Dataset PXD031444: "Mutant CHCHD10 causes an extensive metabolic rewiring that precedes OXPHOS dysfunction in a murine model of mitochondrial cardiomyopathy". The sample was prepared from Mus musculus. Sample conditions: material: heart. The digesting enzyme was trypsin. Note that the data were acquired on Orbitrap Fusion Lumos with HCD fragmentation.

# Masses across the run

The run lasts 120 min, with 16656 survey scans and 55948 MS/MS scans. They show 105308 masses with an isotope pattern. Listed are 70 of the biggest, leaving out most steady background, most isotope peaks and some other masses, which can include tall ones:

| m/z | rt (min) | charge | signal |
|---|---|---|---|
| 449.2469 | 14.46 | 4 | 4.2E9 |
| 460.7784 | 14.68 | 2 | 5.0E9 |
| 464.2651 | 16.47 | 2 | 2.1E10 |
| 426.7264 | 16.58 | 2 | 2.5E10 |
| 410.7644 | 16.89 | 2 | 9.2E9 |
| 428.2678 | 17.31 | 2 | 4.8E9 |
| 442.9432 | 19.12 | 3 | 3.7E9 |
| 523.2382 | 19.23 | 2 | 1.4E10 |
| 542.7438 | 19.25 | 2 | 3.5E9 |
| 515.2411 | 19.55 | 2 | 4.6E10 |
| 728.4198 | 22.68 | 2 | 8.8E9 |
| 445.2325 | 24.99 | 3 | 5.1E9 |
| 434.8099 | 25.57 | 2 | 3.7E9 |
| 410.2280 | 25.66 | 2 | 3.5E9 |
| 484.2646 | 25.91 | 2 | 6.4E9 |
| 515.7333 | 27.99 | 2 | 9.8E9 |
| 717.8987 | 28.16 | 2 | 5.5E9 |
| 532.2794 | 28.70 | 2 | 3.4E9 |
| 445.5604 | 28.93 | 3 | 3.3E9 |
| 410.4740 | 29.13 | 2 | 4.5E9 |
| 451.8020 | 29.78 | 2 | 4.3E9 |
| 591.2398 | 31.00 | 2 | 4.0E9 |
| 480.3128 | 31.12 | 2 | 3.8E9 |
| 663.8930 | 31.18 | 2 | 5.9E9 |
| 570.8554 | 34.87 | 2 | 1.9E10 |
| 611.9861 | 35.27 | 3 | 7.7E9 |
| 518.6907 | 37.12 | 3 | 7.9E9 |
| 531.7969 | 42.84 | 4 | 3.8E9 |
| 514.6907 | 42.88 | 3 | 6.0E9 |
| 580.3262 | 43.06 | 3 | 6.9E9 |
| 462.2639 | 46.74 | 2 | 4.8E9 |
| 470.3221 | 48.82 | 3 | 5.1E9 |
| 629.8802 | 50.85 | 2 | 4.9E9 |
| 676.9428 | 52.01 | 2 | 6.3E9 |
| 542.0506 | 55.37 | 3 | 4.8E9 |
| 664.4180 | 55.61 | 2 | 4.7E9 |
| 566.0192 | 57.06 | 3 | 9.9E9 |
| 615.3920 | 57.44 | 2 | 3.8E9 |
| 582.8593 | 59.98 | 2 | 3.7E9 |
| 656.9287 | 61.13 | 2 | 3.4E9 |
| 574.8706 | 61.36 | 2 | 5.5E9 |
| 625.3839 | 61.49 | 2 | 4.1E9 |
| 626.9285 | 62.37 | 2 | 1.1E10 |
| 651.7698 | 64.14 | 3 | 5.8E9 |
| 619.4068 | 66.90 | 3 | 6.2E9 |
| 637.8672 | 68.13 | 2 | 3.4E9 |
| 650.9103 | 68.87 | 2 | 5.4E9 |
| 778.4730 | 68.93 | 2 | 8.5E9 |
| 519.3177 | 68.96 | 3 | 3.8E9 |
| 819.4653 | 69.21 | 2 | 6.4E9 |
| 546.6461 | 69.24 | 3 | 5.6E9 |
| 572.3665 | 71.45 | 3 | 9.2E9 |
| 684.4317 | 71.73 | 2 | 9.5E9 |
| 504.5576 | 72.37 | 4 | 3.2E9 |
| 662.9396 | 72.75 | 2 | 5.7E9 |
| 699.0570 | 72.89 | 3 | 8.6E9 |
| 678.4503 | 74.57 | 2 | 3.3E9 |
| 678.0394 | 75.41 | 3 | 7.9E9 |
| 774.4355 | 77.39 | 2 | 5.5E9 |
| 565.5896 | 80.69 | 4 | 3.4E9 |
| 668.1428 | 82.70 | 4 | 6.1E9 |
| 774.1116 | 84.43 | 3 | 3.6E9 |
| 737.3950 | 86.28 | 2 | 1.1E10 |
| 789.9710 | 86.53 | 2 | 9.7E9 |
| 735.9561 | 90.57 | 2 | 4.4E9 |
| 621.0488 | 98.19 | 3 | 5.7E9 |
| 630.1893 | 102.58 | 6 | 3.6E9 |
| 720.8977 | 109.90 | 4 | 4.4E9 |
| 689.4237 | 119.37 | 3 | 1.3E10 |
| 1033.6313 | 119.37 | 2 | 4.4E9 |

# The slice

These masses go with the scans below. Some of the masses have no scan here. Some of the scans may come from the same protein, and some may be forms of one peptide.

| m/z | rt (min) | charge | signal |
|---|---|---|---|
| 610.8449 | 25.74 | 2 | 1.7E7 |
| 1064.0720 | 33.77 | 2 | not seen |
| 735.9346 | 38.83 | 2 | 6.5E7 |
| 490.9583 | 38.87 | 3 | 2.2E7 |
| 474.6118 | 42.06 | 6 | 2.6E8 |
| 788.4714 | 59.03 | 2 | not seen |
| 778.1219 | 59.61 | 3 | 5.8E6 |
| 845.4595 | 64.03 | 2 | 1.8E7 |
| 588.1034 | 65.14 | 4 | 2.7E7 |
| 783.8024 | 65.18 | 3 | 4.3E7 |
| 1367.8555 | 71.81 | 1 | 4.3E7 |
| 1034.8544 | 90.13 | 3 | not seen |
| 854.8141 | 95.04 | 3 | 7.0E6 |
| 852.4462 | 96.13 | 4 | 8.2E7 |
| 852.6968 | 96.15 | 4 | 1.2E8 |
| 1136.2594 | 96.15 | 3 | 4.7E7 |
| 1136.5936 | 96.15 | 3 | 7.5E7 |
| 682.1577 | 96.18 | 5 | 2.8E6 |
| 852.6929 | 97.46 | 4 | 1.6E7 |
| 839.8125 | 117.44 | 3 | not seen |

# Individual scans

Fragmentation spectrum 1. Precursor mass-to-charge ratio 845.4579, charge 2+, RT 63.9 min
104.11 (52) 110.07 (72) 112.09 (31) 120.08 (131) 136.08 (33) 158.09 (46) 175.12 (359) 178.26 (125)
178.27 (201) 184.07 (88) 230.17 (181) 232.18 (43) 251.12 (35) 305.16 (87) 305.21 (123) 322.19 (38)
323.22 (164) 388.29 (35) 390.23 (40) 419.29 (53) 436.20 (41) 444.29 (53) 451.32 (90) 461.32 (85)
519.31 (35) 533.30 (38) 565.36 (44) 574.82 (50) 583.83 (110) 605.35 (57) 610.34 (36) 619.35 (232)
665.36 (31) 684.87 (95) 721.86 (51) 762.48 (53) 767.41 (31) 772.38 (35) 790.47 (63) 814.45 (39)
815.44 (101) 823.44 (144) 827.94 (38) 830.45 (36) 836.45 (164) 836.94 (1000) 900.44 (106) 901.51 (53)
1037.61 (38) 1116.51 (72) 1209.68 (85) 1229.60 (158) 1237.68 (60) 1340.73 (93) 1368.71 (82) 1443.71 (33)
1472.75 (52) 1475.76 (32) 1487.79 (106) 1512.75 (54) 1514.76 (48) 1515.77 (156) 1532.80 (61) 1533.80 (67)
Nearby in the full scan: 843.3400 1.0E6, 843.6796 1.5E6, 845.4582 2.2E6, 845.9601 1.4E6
Rank 1: [TMTpro]-RISEQFTAMFR
P(correct): 0.99
Identified fragments: 112.09 is immonium R-NH3; 120.08 is immonium F; 158.09 is y1-NH3; 175.12 is y1; 305.16 is y2-NH3; 305.21 is tag ion; 322.19 is y2; 436.20 is y3-NH3; 461.32 is b1; 533.30 is b6(2+); 574.82 is b7-H2O(2+); 583.83 is b7(2+); 610.34 is b8-H2O(2+); 619.35 is b8(2+); 684.87 is b9(2+); 762.48 is a4; 772.38 is y6; 790.47 is b4; 836.45 is prec-H2O(2+); 836.94 is prec-NH3(2+); 900.44 is y7; 901.51 is b5-NH3; 1116.51 is y9; 1209.68 is a8; 1229.60 is y10; 1237.68 is b8

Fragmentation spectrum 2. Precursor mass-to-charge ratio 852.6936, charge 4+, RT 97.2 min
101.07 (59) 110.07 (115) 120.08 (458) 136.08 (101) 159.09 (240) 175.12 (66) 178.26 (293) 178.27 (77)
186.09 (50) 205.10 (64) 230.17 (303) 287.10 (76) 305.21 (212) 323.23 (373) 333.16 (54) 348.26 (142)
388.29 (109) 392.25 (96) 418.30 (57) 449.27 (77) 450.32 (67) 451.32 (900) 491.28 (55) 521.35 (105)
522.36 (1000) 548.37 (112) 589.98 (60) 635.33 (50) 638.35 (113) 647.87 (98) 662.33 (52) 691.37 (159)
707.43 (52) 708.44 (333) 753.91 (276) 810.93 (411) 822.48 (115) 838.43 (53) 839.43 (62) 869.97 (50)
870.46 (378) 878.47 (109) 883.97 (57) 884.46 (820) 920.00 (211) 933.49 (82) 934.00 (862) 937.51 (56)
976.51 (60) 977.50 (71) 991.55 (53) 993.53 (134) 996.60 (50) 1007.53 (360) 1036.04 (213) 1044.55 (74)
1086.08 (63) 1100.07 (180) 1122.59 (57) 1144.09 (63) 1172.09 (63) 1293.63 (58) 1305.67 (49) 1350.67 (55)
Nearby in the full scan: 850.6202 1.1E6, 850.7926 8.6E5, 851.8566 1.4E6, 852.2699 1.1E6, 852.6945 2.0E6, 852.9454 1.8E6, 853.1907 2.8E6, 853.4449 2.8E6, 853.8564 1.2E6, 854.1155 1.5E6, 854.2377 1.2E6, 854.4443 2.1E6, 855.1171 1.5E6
Rank 1: [TMTpro]-SGPFGQIFRPDNFVFGQSGAGN[Deamidated]NWAK[TMTpro]
P(correct): 0.85
Competing matches: [TMTpro]-SGPFGQIFRPDNFVFGQSGAGNN[Deamidated]WAK[TMTpro] (confidence 0.05)
Identified fragments (first sequence): 101.07 is immonium Q; 120.08 is immonium F; 159.09 is immonium W; 186.09 is int GQ; 205.10 is int FG; 287.10 is int GN[Deamidated]N; 305.21 is tag ion; 333.16 is int FGQ; 392.25 is b1; 449.27 is b2; 451.32 is y1; 522.36 is y2; 647.87 is b9(2+); 708.44 is y3; 753.91 is b11(2+); 810.93 is b12(2+); 822.48 is y4; 878.47 is b6; 884.46 is b13(2+); 934.00 is b14(2+); 937.51 is y5; 977.50 is y6-NH3; 991.55 is b7; 1007.53 is b15(2+); 1036.04 is b16(2+); 1100.07 is b17(2+); 1122.59 is y8; 1172.09 is b19(2+); 1293.63 is b22(2+); 1350.67 is b23(2+)

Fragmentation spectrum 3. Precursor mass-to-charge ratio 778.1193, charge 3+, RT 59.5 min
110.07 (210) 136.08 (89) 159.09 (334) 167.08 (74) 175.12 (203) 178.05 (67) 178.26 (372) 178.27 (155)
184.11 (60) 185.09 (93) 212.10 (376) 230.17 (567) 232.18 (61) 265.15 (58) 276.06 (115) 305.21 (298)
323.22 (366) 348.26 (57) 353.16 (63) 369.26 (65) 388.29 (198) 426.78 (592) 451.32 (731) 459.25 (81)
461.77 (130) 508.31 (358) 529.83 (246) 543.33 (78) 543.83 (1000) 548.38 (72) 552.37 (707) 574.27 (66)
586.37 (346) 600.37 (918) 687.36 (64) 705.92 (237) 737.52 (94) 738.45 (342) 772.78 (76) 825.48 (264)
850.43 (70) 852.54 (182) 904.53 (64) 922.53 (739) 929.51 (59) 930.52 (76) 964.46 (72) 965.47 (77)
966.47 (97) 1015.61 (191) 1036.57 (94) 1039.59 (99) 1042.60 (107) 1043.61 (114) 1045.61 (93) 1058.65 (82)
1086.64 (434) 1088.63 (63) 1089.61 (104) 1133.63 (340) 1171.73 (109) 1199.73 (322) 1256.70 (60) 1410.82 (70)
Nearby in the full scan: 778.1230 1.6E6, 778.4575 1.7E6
Rank 1: [TMTpro]-K[TMTpro]DYALPNPSWTK[TMTpro]
P(correct): 0.99
Identified fragments: 136.08 is immonium Y; 159.09 is immonium W; 167.08 is int PS-H2O; 184.11 is int PN-CO; 185.09 is int PS; 212.10 is int PN; 305.21 is tag ion; 369.26 is b1(2+); 426.78 is b2(2+); 451.32 is y1; 461.77 is y5(2+); 508.31 is b3(2+); 543.83 is b4(2+); 552.37 is y2; 600.37 is b5(2+); 705.92 is b7(2+); 737.52 is b1; 738.45 is y3; 825.48 is y4; 852.54 is b2; 904.53 is y5-H2O; 922.53 is y5; 1015.61 is b3; 1036.57 is y6; 1058.65 is a4; 1086.64 is b4; 1133.63 is y7; 1171.73 is a5; 1199.73 is b5; 1410.82 is b7

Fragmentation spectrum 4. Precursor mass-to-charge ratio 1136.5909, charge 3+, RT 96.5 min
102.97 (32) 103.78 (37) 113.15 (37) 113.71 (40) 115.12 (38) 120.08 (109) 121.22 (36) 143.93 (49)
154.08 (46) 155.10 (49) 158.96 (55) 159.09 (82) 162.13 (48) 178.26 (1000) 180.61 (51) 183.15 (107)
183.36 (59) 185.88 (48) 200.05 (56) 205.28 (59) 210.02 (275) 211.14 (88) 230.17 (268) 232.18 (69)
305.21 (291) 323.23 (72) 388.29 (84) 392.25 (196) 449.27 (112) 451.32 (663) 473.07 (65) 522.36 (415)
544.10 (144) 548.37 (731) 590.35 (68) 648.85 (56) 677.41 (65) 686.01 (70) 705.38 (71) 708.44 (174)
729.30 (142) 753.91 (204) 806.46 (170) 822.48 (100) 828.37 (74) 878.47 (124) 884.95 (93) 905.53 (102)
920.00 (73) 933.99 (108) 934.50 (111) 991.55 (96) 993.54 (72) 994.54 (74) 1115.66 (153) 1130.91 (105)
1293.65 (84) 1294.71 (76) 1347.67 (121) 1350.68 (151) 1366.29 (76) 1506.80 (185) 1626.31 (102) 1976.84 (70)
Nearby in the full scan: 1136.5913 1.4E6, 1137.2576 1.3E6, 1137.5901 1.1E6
The same neutral mass as scan 2, in a different charge state. A modification may sit on another residue here, which would move the fragments between the two sites. Shared peaks include scan 2's b6, b7, b11(2+), b22(2+), y1, y2, y3 and y4.
Rank 1: [TMTpro]-SGPFGQIFRPDN[Deamidated]FVFGQSGAGNNWAK[TMTpro]
P(correct): 0.65
Competing matches: [TMTpro]-SGPFGQIFRPDNFVFGQSGAGNNWAK[TMTpro] via the M+1 peak (confidence 0.15); [TMTpro]-SGPFGQIFRPDNFVFGQ[Deamidated]SGAGNNWAK[TMTpro] (confidence 0.10)
Identified fragments (first sequence): 120.08 is immonium F; 159.09 is immonium W; 305.21 is tag ion; 392.25 is b1; 449.27 is b2; 451.32 is y1; 522.36 is y2; 708.44 is y3; 753.91 is b11(2+); 822.48 is y4; 878.47 is b6; 884.95 is b13(2+); 991.55 is b7; 993.54 is y6; 994.54 is y6 13C; 1130.91 is prec-NH3(3+); 1293.65 is b22(2+); 1294.71 is b9; 1506.80 is b11

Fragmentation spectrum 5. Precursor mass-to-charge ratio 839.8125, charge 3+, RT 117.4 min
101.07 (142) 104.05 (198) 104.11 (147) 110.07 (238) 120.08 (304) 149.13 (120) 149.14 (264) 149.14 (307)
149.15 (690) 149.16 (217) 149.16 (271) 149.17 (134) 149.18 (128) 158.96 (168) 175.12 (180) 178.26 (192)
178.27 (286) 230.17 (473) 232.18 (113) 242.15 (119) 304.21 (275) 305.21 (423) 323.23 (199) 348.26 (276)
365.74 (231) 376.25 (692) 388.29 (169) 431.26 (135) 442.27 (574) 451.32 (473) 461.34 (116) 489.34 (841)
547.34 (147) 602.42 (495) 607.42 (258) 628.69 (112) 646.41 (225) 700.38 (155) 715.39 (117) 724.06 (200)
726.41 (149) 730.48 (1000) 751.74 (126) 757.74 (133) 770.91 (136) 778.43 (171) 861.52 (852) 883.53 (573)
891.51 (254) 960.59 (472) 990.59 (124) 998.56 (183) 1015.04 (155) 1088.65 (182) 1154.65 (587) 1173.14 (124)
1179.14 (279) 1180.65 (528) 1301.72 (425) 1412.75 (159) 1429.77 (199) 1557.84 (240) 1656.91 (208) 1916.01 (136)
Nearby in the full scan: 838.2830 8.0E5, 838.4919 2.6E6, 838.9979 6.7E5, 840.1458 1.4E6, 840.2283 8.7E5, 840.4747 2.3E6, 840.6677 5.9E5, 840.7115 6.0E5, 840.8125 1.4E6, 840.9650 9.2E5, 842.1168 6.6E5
Rank 1: [TMTpro]-ALLQMVQQFGVDFEK[TMTpro]R
P(correct): 0.99
Identified fragments: 101.07 is immonium Q; 104.05 is immonium M; 120.08 is immonium F; 175.12 is y1; 242.15 is int LQ; 304.21 is y2(2+); 305.21 is tag ion; 348.26 is a1; 376.25 is b1; 442.27 is y4(2+); 461.34 is a2; 489.34 is b2; 602.42 is b3; 607.42 is y2; 715.39 is y9(2+); 730.48 is b4; 770.91 is y10-NH3(2+); 861.52 is b5; 883.53 is y4; 960.59 is b6; 998.56 is y5; 1015.04 is y14(2+); 1088.65 is b7; 1154.65 is y7; 1301.72 is y8; 1412.75 is y9-NH3; 1429.77 is y9; 1557.84 is y10; 1656.91 is y11; 1916.01 is y13

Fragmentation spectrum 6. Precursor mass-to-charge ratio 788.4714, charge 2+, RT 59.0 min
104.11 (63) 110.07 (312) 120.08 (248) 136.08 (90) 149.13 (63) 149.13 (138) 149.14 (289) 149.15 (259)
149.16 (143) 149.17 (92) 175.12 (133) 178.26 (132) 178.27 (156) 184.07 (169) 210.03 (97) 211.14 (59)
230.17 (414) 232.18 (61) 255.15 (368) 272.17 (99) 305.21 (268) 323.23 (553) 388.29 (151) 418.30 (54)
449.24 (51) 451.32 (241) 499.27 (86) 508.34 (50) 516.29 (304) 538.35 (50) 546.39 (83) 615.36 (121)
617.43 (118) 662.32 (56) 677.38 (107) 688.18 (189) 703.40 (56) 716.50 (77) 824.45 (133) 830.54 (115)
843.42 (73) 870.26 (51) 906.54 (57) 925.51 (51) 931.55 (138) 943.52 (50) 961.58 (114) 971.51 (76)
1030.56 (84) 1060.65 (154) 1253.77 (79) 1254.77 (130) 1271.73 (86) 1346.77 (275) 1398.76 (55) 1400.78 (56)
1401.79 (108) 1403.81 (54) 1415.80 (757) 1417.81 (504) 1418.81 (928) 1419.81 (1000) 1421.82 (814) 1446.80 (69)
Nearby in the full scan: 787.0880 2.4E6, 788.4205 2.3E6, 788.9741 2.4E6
Rank 1: K[TMTpro]LAVNMVPFPR
P(correct): 0.75
Competing matches: [TMTpro]-KLAVNMVPFPR (confidence 0.15)
Identified fragments (first sequence): 120.08 is immonium F; 175.12 is y1; 255.15 is y2-NH3; 272.17 is y2; 305.21 is tag ion; 499.27 is y4-NH3; 516.29 is y4; 546.39 is b2; 615.36 is y5; 617.43 is b3; 716.50 is b4; 830.54 is b5; 843.42 is y7-NH3; 961.58 is b6; 1030.56 is y9; 1060.65 is b7

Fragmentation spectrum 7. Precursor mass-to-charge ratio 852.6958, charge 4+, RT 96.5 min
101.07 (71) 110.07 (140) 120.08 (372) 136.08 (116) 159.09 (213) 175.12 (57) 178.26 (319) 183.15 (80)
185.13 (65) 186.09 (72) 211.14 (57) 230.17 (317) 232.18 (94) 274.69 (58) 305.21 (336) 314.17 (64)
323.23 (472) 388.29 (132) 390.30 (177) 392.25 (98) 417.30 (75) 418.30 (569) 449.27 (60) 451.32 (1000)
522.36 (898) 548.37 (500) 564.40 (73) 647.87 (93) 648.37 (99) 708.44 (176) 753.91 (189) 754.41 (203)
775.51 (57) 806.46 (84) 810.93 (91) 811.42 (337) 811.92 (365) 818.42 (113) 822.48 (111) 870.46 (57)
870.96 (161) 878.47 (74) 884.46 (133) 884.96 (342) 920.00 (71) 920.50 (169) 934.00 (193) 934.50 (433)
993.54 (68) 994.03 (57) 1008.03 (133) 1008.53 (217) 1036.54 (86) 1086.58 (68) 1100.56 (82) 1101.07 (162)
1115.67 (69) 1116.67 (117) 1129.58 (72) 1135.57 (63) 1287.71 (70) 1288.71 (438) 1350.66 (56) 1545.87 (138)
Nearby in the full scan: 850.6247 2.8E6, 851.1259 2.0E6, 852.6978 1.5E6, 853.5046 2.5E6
The same precursor as scan 2. A modification may sit on another residue here, which would move the fragments between the two sites. Recurring here: scan 2's b6, b9(2+), b11(2+), b23(2+), y1, y2, y3 and y4.
Rank 1: [TMTpro]-SGPFGQIFRPDN[Deamidated]FVFGQSGAGNNWAK[TMTpro]
P(correct): 0.85
Identified fragments: 101.07 is immonium Q; 120.08 is immonium F; 159.09 is immonium W; 186.09 is int GQ; 305.21 is tag ion; 392.25 is b1; 449.27 is b2; 451.32 is y1; 522.36 is y2; 647.87 is b9(2+); 648.37 is b9(2+) 13C; 708.44 is y3; 753.91 is b11(2+); 754.41 is b11(2+) 13C; 811.42 is b12(2+); 811.92 is y13-NH3(2+); 822.48 is y4; 878.47 is b6; 884.96 is b13(2+); 934.50 is b14(2+); 993.54 is y6; 1008.03 is b15(2+); 1008.53 is b15(2+) 13C; 1036.54 is b16(2+); 1100.56 is b17(2+); 1101.07 is b17(2+) 13C; 1135.57 is y18(2+); 1350.66 is b23(2+)

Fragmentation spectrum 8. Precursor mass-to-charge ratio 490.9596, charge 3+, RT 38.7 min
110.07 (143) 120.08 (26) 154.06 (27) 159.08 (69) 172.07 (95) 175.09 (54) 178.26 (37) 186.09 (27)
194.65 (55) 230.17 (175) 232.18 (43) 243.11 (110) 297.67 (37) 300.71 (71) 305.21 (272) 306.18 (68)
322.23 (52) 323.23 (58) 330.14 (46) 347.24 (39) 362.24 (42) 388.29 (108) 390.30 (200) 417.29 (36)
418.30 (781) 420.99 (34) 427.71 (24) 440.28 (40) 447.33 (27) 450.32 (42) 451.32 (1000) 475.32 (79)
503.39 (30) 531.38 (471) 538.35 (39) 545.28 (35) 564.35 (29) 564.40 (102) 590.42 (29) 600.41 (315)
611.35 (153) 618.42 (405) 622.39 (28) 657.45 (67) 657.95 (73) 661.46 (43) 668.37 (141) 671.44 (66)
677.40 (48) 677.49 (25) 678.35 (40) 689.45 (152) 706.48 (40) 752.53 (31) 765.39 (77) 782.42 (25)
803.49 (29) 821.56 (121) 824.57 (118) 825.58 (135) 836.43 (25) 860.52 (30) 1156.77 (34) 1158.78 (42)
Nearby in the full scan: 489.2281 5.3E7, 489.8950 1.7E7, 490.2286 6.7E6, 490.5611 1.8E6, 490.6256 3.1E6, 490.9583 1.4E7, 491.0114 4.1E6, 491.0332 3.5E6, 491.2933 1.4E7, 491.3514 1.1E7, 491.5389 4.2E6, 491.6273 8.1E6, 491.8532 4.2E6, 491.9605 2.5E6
Rank 1: [TMTpro]-IISANGC[Carbamidomethyl]K[TMTpro]
P(correct): 0.99
Identified fragments: 159.08 is int SA; 172.07 is int NG; 186.09 is int AN; 243.11 is int ANG; 297.67 is y2-NH3(2+); 305.21 is tag ion; 306.18 is y2(2+); 330.14 is int SANG; 390.30 is a1; 418.30 is b1; 451.32 is y1; 503.39 is a2; 531.38 is b2; 590.42 is a3; 600.41 is b3-H2O; 611.35 is y2; 618.42 is b3; 661.46 is a4; 668.37 is y3; 671.44 is b4-H2O; 689.45 is b4; 765.39 is y4-NH3; 782.42 is y4; 803.49 is b5; 836.43 is y5-NH3; 860.52 is b6

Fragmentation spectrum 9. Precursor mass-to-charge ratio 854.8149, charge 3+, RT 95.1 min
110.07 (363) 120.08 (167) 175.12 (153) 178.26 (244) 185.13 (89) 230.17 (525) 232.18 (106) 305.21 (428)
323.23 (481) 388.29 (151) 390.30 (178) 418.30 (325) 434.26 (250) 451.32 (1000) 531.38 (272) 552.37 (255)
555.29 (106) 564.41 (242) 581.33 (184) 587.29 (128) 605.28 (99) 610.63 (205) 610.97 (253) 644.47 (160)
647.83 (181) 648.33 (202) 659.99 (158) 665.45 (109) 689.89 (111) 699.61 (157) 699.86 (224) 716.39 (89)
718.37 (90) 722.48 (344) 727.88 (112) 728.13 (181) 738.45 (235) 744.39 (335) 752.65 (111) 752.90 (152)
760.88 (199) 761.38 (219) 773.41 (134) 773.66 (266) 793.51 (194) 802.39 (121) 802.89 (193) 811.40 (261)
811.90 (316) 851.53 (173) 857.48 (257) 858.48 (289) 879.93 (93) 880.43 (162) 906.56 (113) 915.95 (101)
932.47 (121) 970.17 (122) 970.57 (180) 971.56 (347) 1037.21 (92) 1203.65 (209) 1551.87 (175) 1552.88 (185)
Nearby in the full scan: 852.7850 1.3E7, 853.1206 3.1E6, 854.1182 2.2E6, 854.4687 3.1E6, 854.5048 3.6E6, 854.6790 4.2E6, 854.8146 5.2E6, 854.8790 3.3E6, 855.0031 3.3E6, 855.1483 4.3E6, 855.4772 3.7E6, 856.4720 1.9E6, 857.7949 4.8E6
Rank 1: [TMTpro]-LLLFDYDK[TMTpro]VELANMNR
P(correct): 0.90
Identified fragments: 120.08 is immonium F; 175.12 is y1; 305.21 is tag ion; 390.30 is a1; 418.30 is b1; 531.38 is b2; 605.28 is y5; 644.47 is b3; 689.89 is y9(2+); 718.37 is y6; 906.56 is b5; 970.57 is b11-H2O(2+)

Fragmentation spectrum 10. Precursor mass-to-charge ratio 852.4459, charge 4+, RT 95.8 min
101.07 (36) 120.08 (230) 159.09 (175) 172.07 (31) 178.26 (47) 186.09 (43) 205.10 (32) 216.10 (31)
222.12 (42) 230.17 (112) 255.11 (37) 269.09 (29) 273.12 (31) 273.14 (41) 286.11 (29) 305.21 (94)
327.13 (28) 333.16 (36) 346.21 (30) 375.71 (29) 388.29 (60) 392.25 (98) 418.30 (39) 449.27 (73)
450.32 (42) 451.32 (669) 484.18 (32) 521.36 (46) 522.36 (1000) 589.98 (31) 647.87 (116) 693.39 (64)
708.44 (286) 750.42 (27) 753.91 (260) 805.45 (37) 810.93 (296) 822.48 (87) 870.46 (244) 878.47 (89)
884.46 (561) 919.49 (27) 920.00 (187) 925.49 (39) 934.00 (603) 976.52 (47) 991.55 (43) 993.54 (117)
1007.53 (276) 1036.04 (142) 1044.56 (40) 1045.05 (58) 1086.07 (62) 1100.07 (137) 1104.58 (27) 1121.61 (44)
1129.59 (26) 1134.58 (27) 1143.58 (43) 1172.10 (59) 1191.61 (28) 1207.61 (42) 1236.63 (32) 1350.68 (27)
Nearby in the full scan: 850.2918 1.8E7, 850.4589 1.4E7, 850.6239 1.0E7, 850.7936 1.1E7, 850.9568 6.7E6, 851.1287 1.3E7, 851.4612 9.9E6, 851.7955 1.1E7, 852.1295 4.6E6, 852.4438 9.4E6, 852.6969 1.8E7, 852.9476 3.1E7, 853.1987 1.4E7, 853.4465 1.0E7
Relative to scan 2, the neutral mass is about 0.99 Da lighter. Shared peaks include that scan's b15(2+), b16(2+), b17(2+), b19(2+), y1, y2, y3 and y4. Moved by the same mass: scan 2's y8 to 1121.61.
Rank 1: [TMTpro]-SGPFGQIFRPDNFVFGQSGAGNNWAK[TMTpro]
P(correct): 0.99
Identified fragments: 101.07 is immonium Q; 120.08 is immonium F; 159.09 is immonium W; 172.07 is int GN; 186.09 is int GQ; 205.10 is int FG; 216.10 is int QS; 255.11 is int GQS-H2O; 273.12 is int GQS; 286.11 is int GNN; 305.21 is tag ion; 327.13 is int PDN; 333.16 is int FGQ; 346.21 is y3-NH3(2+); 392.25 is b1; 449.27 is b2; 451.32 is y1; 522.36 is y2; 647.87 is b9(2+); 693.39 is b4; 708.44 is y3; 750.42 is b5; 753.91 is b11(2+); 805.45 is y4-NH3; 810.93 is b12(2+); 822.48 is y4; 878.47 is b6; 884.46 is b13(2+); 919.49 is y5-NH3; 925.49 is b14-NH3(2+); 934.00 is b14(2+); 976.52 is y6-NH3; 991.55 is b7; 993.54 is y6; 1007.53 is b15(2+); 1036.04 is b16(2+); 1100.07 is b17(2+); 1104.58 is y8-NH3; 1121.61 is y8; 1134.58 is b18-H2O(2+); 1143.58 is b18(2+); 1172.10 is b19(2+); 1191.61 is y9-NH3; 1207.61 is b20(2+)

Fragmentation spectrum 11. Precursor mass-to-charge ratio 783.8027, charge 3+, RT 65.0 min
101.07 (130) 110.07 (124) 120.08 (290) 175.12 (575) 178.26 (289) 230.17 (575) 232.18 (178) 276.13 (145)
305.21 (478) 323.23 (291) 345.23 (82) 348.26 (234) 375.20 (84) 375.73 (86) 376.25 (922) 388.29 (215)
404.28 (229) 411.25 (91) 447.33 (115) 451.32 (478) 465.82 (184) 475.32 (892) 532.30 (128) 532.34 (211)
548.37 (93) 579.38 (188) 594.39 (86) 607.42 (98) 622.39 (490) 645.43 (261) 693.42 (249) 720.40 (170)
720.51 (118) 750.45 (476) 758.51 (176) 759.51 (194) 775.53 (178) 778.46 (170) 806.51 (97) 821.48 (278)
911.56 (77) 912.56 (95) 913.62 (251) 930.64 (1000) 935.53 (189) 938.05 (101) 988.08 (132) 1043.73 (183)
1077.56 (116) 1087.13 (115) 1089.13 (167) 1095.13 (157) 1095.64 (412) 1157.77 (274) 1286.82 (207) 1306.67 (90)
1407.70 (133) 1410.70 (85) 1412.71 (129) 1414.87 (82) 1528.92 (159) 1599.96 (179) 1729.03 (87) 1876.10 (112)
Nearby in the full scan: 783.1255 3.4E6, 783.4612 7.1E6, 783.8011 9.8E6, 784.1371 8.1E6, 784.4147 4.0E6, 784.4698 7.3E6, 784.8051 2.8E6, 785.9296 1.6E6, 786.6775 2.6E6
Rank 1: [TMTpro]-AVFQANQENLPILK[TMTpro]R
P(correct): 0.99
Identified fragments: 101.07 is immonium Q; 120.08 is immonium F; 175.12 is y1; 276.13 is int FQ; 305.21 is tag ion; 348.26 is a1; 375.20 is int VFQ; 376.25 is b1; 447.33 is a2; 465.82 is y5(2+); 475.32 is b2; 579.38 is y7(2+); 594.39 is a3; 607.42 is y2; 622.39 is b3; 720.51 is y3; 750.45 is b4; 821.48 is b5; 913.62 is y5-NH3; 930.64 is y5; 935.53 is b6; 938.05 is y13(2+); 1043.73 is y6; 1157.77 is y7; 1286.82 is y8; 1306.67 is b9; 1414.87 is y9; 1528.92 is y10; 1599.96 is y11

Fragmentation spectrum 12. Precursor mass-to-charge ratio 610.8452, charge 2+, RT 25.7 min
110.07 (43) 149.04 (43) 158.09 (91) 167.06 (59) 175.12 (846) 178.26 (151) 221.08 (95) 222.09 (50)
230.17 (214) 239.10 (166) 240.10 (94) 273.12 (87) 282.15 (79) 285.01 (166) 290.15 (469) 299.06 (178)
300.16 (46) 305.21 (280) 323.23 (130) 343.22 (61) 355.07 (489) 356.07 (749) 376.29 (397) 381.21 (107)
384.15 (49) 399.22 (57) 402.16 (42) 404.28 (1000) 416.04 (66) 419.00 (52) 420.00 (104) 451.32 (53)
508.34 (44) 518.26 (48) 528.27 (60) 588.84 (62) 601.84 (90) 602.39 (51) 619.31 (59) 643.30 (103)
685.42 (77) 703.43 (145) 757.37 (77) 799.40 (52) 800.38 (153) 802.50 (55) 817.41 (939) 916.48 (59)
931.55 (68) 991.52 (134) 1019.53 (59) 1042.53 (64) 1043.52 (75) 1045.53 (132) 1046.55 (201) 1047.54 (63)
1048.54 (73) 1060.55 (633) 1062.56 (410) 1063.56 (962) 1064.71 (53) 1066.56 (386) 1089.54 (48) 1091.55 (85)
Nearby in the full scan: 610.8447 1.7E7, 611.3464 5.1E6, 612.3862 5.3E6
Rank 1: [TMTpro]-VPTTVEDR
P(correct): 0.99
Identified fragments: 158.09 is y1-NH3; 175.12 is y1; 273.12 is y2-NH3; 282.15 is int PTT-H2O; 290.15 is y2; 300.16 is int PTT; 305.21 is tag ion; 376.29 is a1; 399.22 is int PTTV; 402.16 is y3-NH3; 404.28 is b1; 518.26 is y4; 528.27 is int PTTVE; 601.84 is prec-H2O(2+); 602.39 is b3; 619.31 is y5; 643.30 is int PTTVED; 685.42 is b4-H2O; 703.43 is b4; 799.40 is y7-H2O; 800.38 is y7-NH3; 802.50 is b5; 817.41 is y7; 931.55 is b6

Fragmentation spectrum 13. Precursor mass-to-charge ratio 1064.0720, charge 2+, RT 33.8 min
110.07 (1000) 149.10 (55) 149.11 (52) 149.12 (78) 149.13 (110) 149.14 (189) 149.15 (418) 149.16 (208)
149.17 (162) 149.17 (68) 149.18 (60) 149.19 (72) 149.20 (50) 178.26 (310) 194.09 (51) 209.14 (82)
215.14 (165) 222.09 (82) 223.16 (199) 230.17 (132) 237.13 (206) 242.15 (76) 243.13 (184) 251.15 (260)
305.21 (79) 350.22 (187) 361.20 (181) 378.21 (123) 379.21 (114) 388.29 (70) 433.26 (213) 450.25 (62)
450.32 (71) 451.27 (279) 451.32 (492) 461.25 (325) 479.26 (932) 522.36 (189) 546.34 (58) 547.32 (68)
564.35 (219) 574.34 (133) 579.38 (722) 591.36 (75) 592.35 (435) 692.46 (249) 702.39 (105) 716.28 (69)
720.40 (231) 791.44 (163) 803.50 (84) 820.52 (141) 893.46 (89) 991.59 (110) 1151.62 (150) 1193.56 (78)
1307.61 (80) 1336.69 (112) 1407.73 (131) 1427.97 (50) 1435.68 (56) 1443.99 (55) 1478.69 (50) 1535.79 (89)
Rank 1: EIVHIQAGQC[Carbamidomethyl]GNQIGAK[TMTpro]
P(correct): 0.50
Competing matches: EIVHLQAGQC[Carbamidomethyl]GNQIGAK[TMTpro] (confidence 0.50)
Identified fragments (first sequence): 110.07 is immonium H; 209.14 is int VH-CO; 215.14 is a2; 223.16 is int HI-CO; 237.13 is int VH; 242.15 is int IQ; 243.13 is b2; 251.15 is int HI; 305.21 is tag ion; 350.22 is int IVH; 379.21 is int HIQ; 450.25 is int HIQA; 451.27 is a4; 451.32 is y1; 461.25 is b4-H2O; 479.26 is b4; 522.36 is y2; 564.35 is a5; 574.34 is b5-H2O; 579.38 is y3; 592.35 is b5; 692.46 is y4; 702.39 is b6-H2O; 720.40 is b6; 791.44 is b7; 803.50 is y5-NH3; 820.52 is y5; 893.46 is y14(2+); 991.59 is y7; 1151.62 is y8; 1193.56 is b11; 1307.61 is b12; 1336.69 is y10; 1407.73 is y11; 1435.68 is b13; 1535.79 is y12

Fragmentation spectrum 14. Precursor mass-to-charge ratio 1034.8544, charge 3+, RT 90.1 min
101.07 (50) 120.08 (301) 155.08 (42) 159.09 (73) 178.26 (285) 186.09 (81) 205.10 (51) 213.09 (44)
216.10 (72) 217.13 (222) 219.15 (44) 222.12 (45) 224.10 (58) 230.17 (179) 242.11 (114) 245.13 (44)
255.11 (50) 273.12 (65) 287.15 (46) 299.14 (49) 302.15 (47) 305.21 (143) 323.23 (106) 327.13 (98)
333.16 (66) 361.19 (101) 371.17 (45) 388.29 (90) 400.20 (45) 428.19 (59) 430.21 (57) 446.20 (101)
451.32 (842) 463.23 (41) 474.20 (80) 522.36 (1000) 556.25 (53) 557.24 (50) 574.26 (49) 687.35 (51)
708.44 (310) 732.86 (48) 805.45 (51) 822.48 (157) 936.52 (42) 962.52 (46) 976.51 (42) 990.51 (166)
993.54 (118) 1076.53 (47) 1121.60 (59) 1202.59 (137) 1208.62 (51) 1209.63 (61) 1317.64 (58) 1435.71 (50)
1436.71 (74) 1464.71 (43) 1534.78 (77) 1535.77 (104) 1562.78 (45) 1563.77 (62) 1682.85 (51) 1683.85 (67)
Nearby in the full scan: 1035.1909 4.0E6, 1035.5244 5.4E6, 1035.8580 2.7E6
Relative to scan 10, the neutral mass is about 304.21 Da lighter. Recurring here: that scan's y1, y2, y3, y4, y6 and y8. Moved by the same mass: scan 10's b5 to 446.20, b6 to 574.26, b7 to 687.35.
Rank 1: SGPFGQIFRPDNFVFGQSGAGNNWAK[TMTpro]
P(correct): 0.99
Identified fragments: 101.07 is immonium Q; 120.08 is immonium F; 155.08 is int GP; 159.09 is immonium W; 186.09 is int GQ; 205.10 is int FG; 213.09 is int PD; 216.10 is int QS; 217.13 is int PF-CO; 224.10 is b3-H2O; 242.11 is b3; 245.13 is int PF; 255.11 is int GQS-H2O; 273.12 is int GQS; 302.15 is int GPF; 305.21 is tag ion; 327.13 is int PDN; 333.16 is int FGQ; 361.19 is int NFV; 371.17 is b4-H2O; 428.19 is b5-H2O; 430.21 is int PFGQ; 446.20 is b5; 451.32 is y1; 474.20 is int PDNF; 522.36 is y2; 556.25 is b6-H2O; 557.24 is b6-NH3; 574.26 is b6; 687.35 is b7; 708.44 is y3; 805.45 is y4-NH3; 822.48 is y4; 936.52 is y5; 962.52 is a9; 976.51 is y6-NH3; 990.51 is b9; 993.54 is y6; 1121.60 is y8; 1202.59 is b11; 1208.62 is y9; 1209.63 is y9 13C; 1534.78 is a14; 1535.77 is a14 13C; 1562.78 is b14; 1563.77 is b14 13C

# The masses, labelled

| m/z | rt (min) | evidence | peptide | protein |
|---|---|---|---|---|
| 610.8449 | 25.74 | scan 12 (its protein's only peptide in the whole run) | [TMTpro]-VPTTVEDR | Gorasp2 (rests on one peptide) |
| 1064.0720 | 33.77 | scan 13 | EIVHIQAGQC[Carbamidomethyl]GNQIGAK[TMTpro] (I or L uncertain) | Tubb4b (or a close relative) |
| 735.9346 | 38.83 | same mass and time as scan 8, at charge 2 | [TMTpro]-IISANGC[Carbamidomethyl]K[TMTpro] | Atp1a1 |
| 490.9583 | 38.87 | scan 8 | [TMTpro]-IISANGC[Carbamidomethyl]K[TMTpro] | Atp1a1 |
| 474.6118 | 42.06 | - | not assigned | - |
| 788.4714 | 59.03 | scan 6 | K[TMTpro]LAVNMVPFPR (site uncertain) | Tubb4b (or a close relative) |
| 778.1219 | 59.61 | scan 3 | [TMTpro]-K[TMTpro]DYALPNPSWTK[TMTpro] | Them4 |
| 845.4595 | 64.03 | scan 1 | [TMTpro]-RISEQFTAMFR | Tubb4b (or a close relative) |
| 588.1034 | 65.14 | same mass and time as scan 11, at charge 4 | [TMTpro]-AVFQANQENLPILK[TMTpro]R | Atp1a1 |
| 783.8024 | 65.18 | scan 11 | [TMTpro]-AVFQANQENLPILK[TMTpro]R | Atp1a1 |
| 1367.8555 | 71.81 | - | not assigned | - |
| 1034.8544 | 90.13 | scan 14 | SGPFGQIFRPDNFVFGQSGAGNNWAK[TMTpro] | Tubb4b (or a close relative) |
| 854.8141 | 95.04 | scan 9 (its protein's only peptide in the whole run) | [TMTpro]-LLLFDYDK[TMTpro]VELANMNR | Uba5 (rests on one peptide) |
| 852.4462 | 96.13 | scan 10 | [TMTpro]-SGPFGQIFRPDNFVFGQSGAGNNWAK[TMTpro] | Tubb4b (or a close relative) |
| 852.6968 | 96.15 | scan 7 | [TMTpro]-SGPFGQIFRPDN[Deamidated]FVFGQSGAGNNWAK[TMTpro] | Tubb4b (or a close relative) |
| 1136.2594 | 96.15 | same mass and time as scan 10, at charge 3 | [TMTpro]-SGPFGQIFRPDNFVFGQSGAGNNWAK[TMTpro] | Tubb4b (or a close relative) |
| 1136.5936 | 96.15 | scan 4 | [TMTpro]-SGPFGQIFRPDN[Deamidated]FVFGQSGAGNNWAK[TMTpro] (modification uncertain) | Tubb4b (or a close relative) |
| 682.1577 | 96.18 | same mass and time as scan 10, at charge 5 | [TMTpro]-SGPFGQIFRPDNFVFGQSGAGNNWAK[TMTpro] | Tubb4b (or a close relative) |
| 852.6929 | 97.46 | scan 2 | [TMTpro]-SGPFGQIFRPDNFVFGQSGAGN[Deamidated]NWAK[TMTpro] (site uncertain) | Tubb4b (or a close relative) |
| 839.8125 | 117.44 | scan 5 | [TMTpro]-ALLQMVQQFGVDFEK[TMTpro]R | Dnm2 |

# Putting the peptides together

- Scans 1, 2, 4, 6, 7, 10, 13 and 14: 4 peptides of Tubulin beta-4B chain (Tubb4b, P68372). These scans cover residues 3-19, 78-103, 252-262 and 380-390 of its 445 residues. Each could also come from a close relative.
- Scans 8 and 11: 2 peptides of Sodium/potassium-transporting ATPase subunit alpha-1 (Atp1a1, Q8VDN2). These scans cover residues 205-212 and 431-445 of its 1023 residues.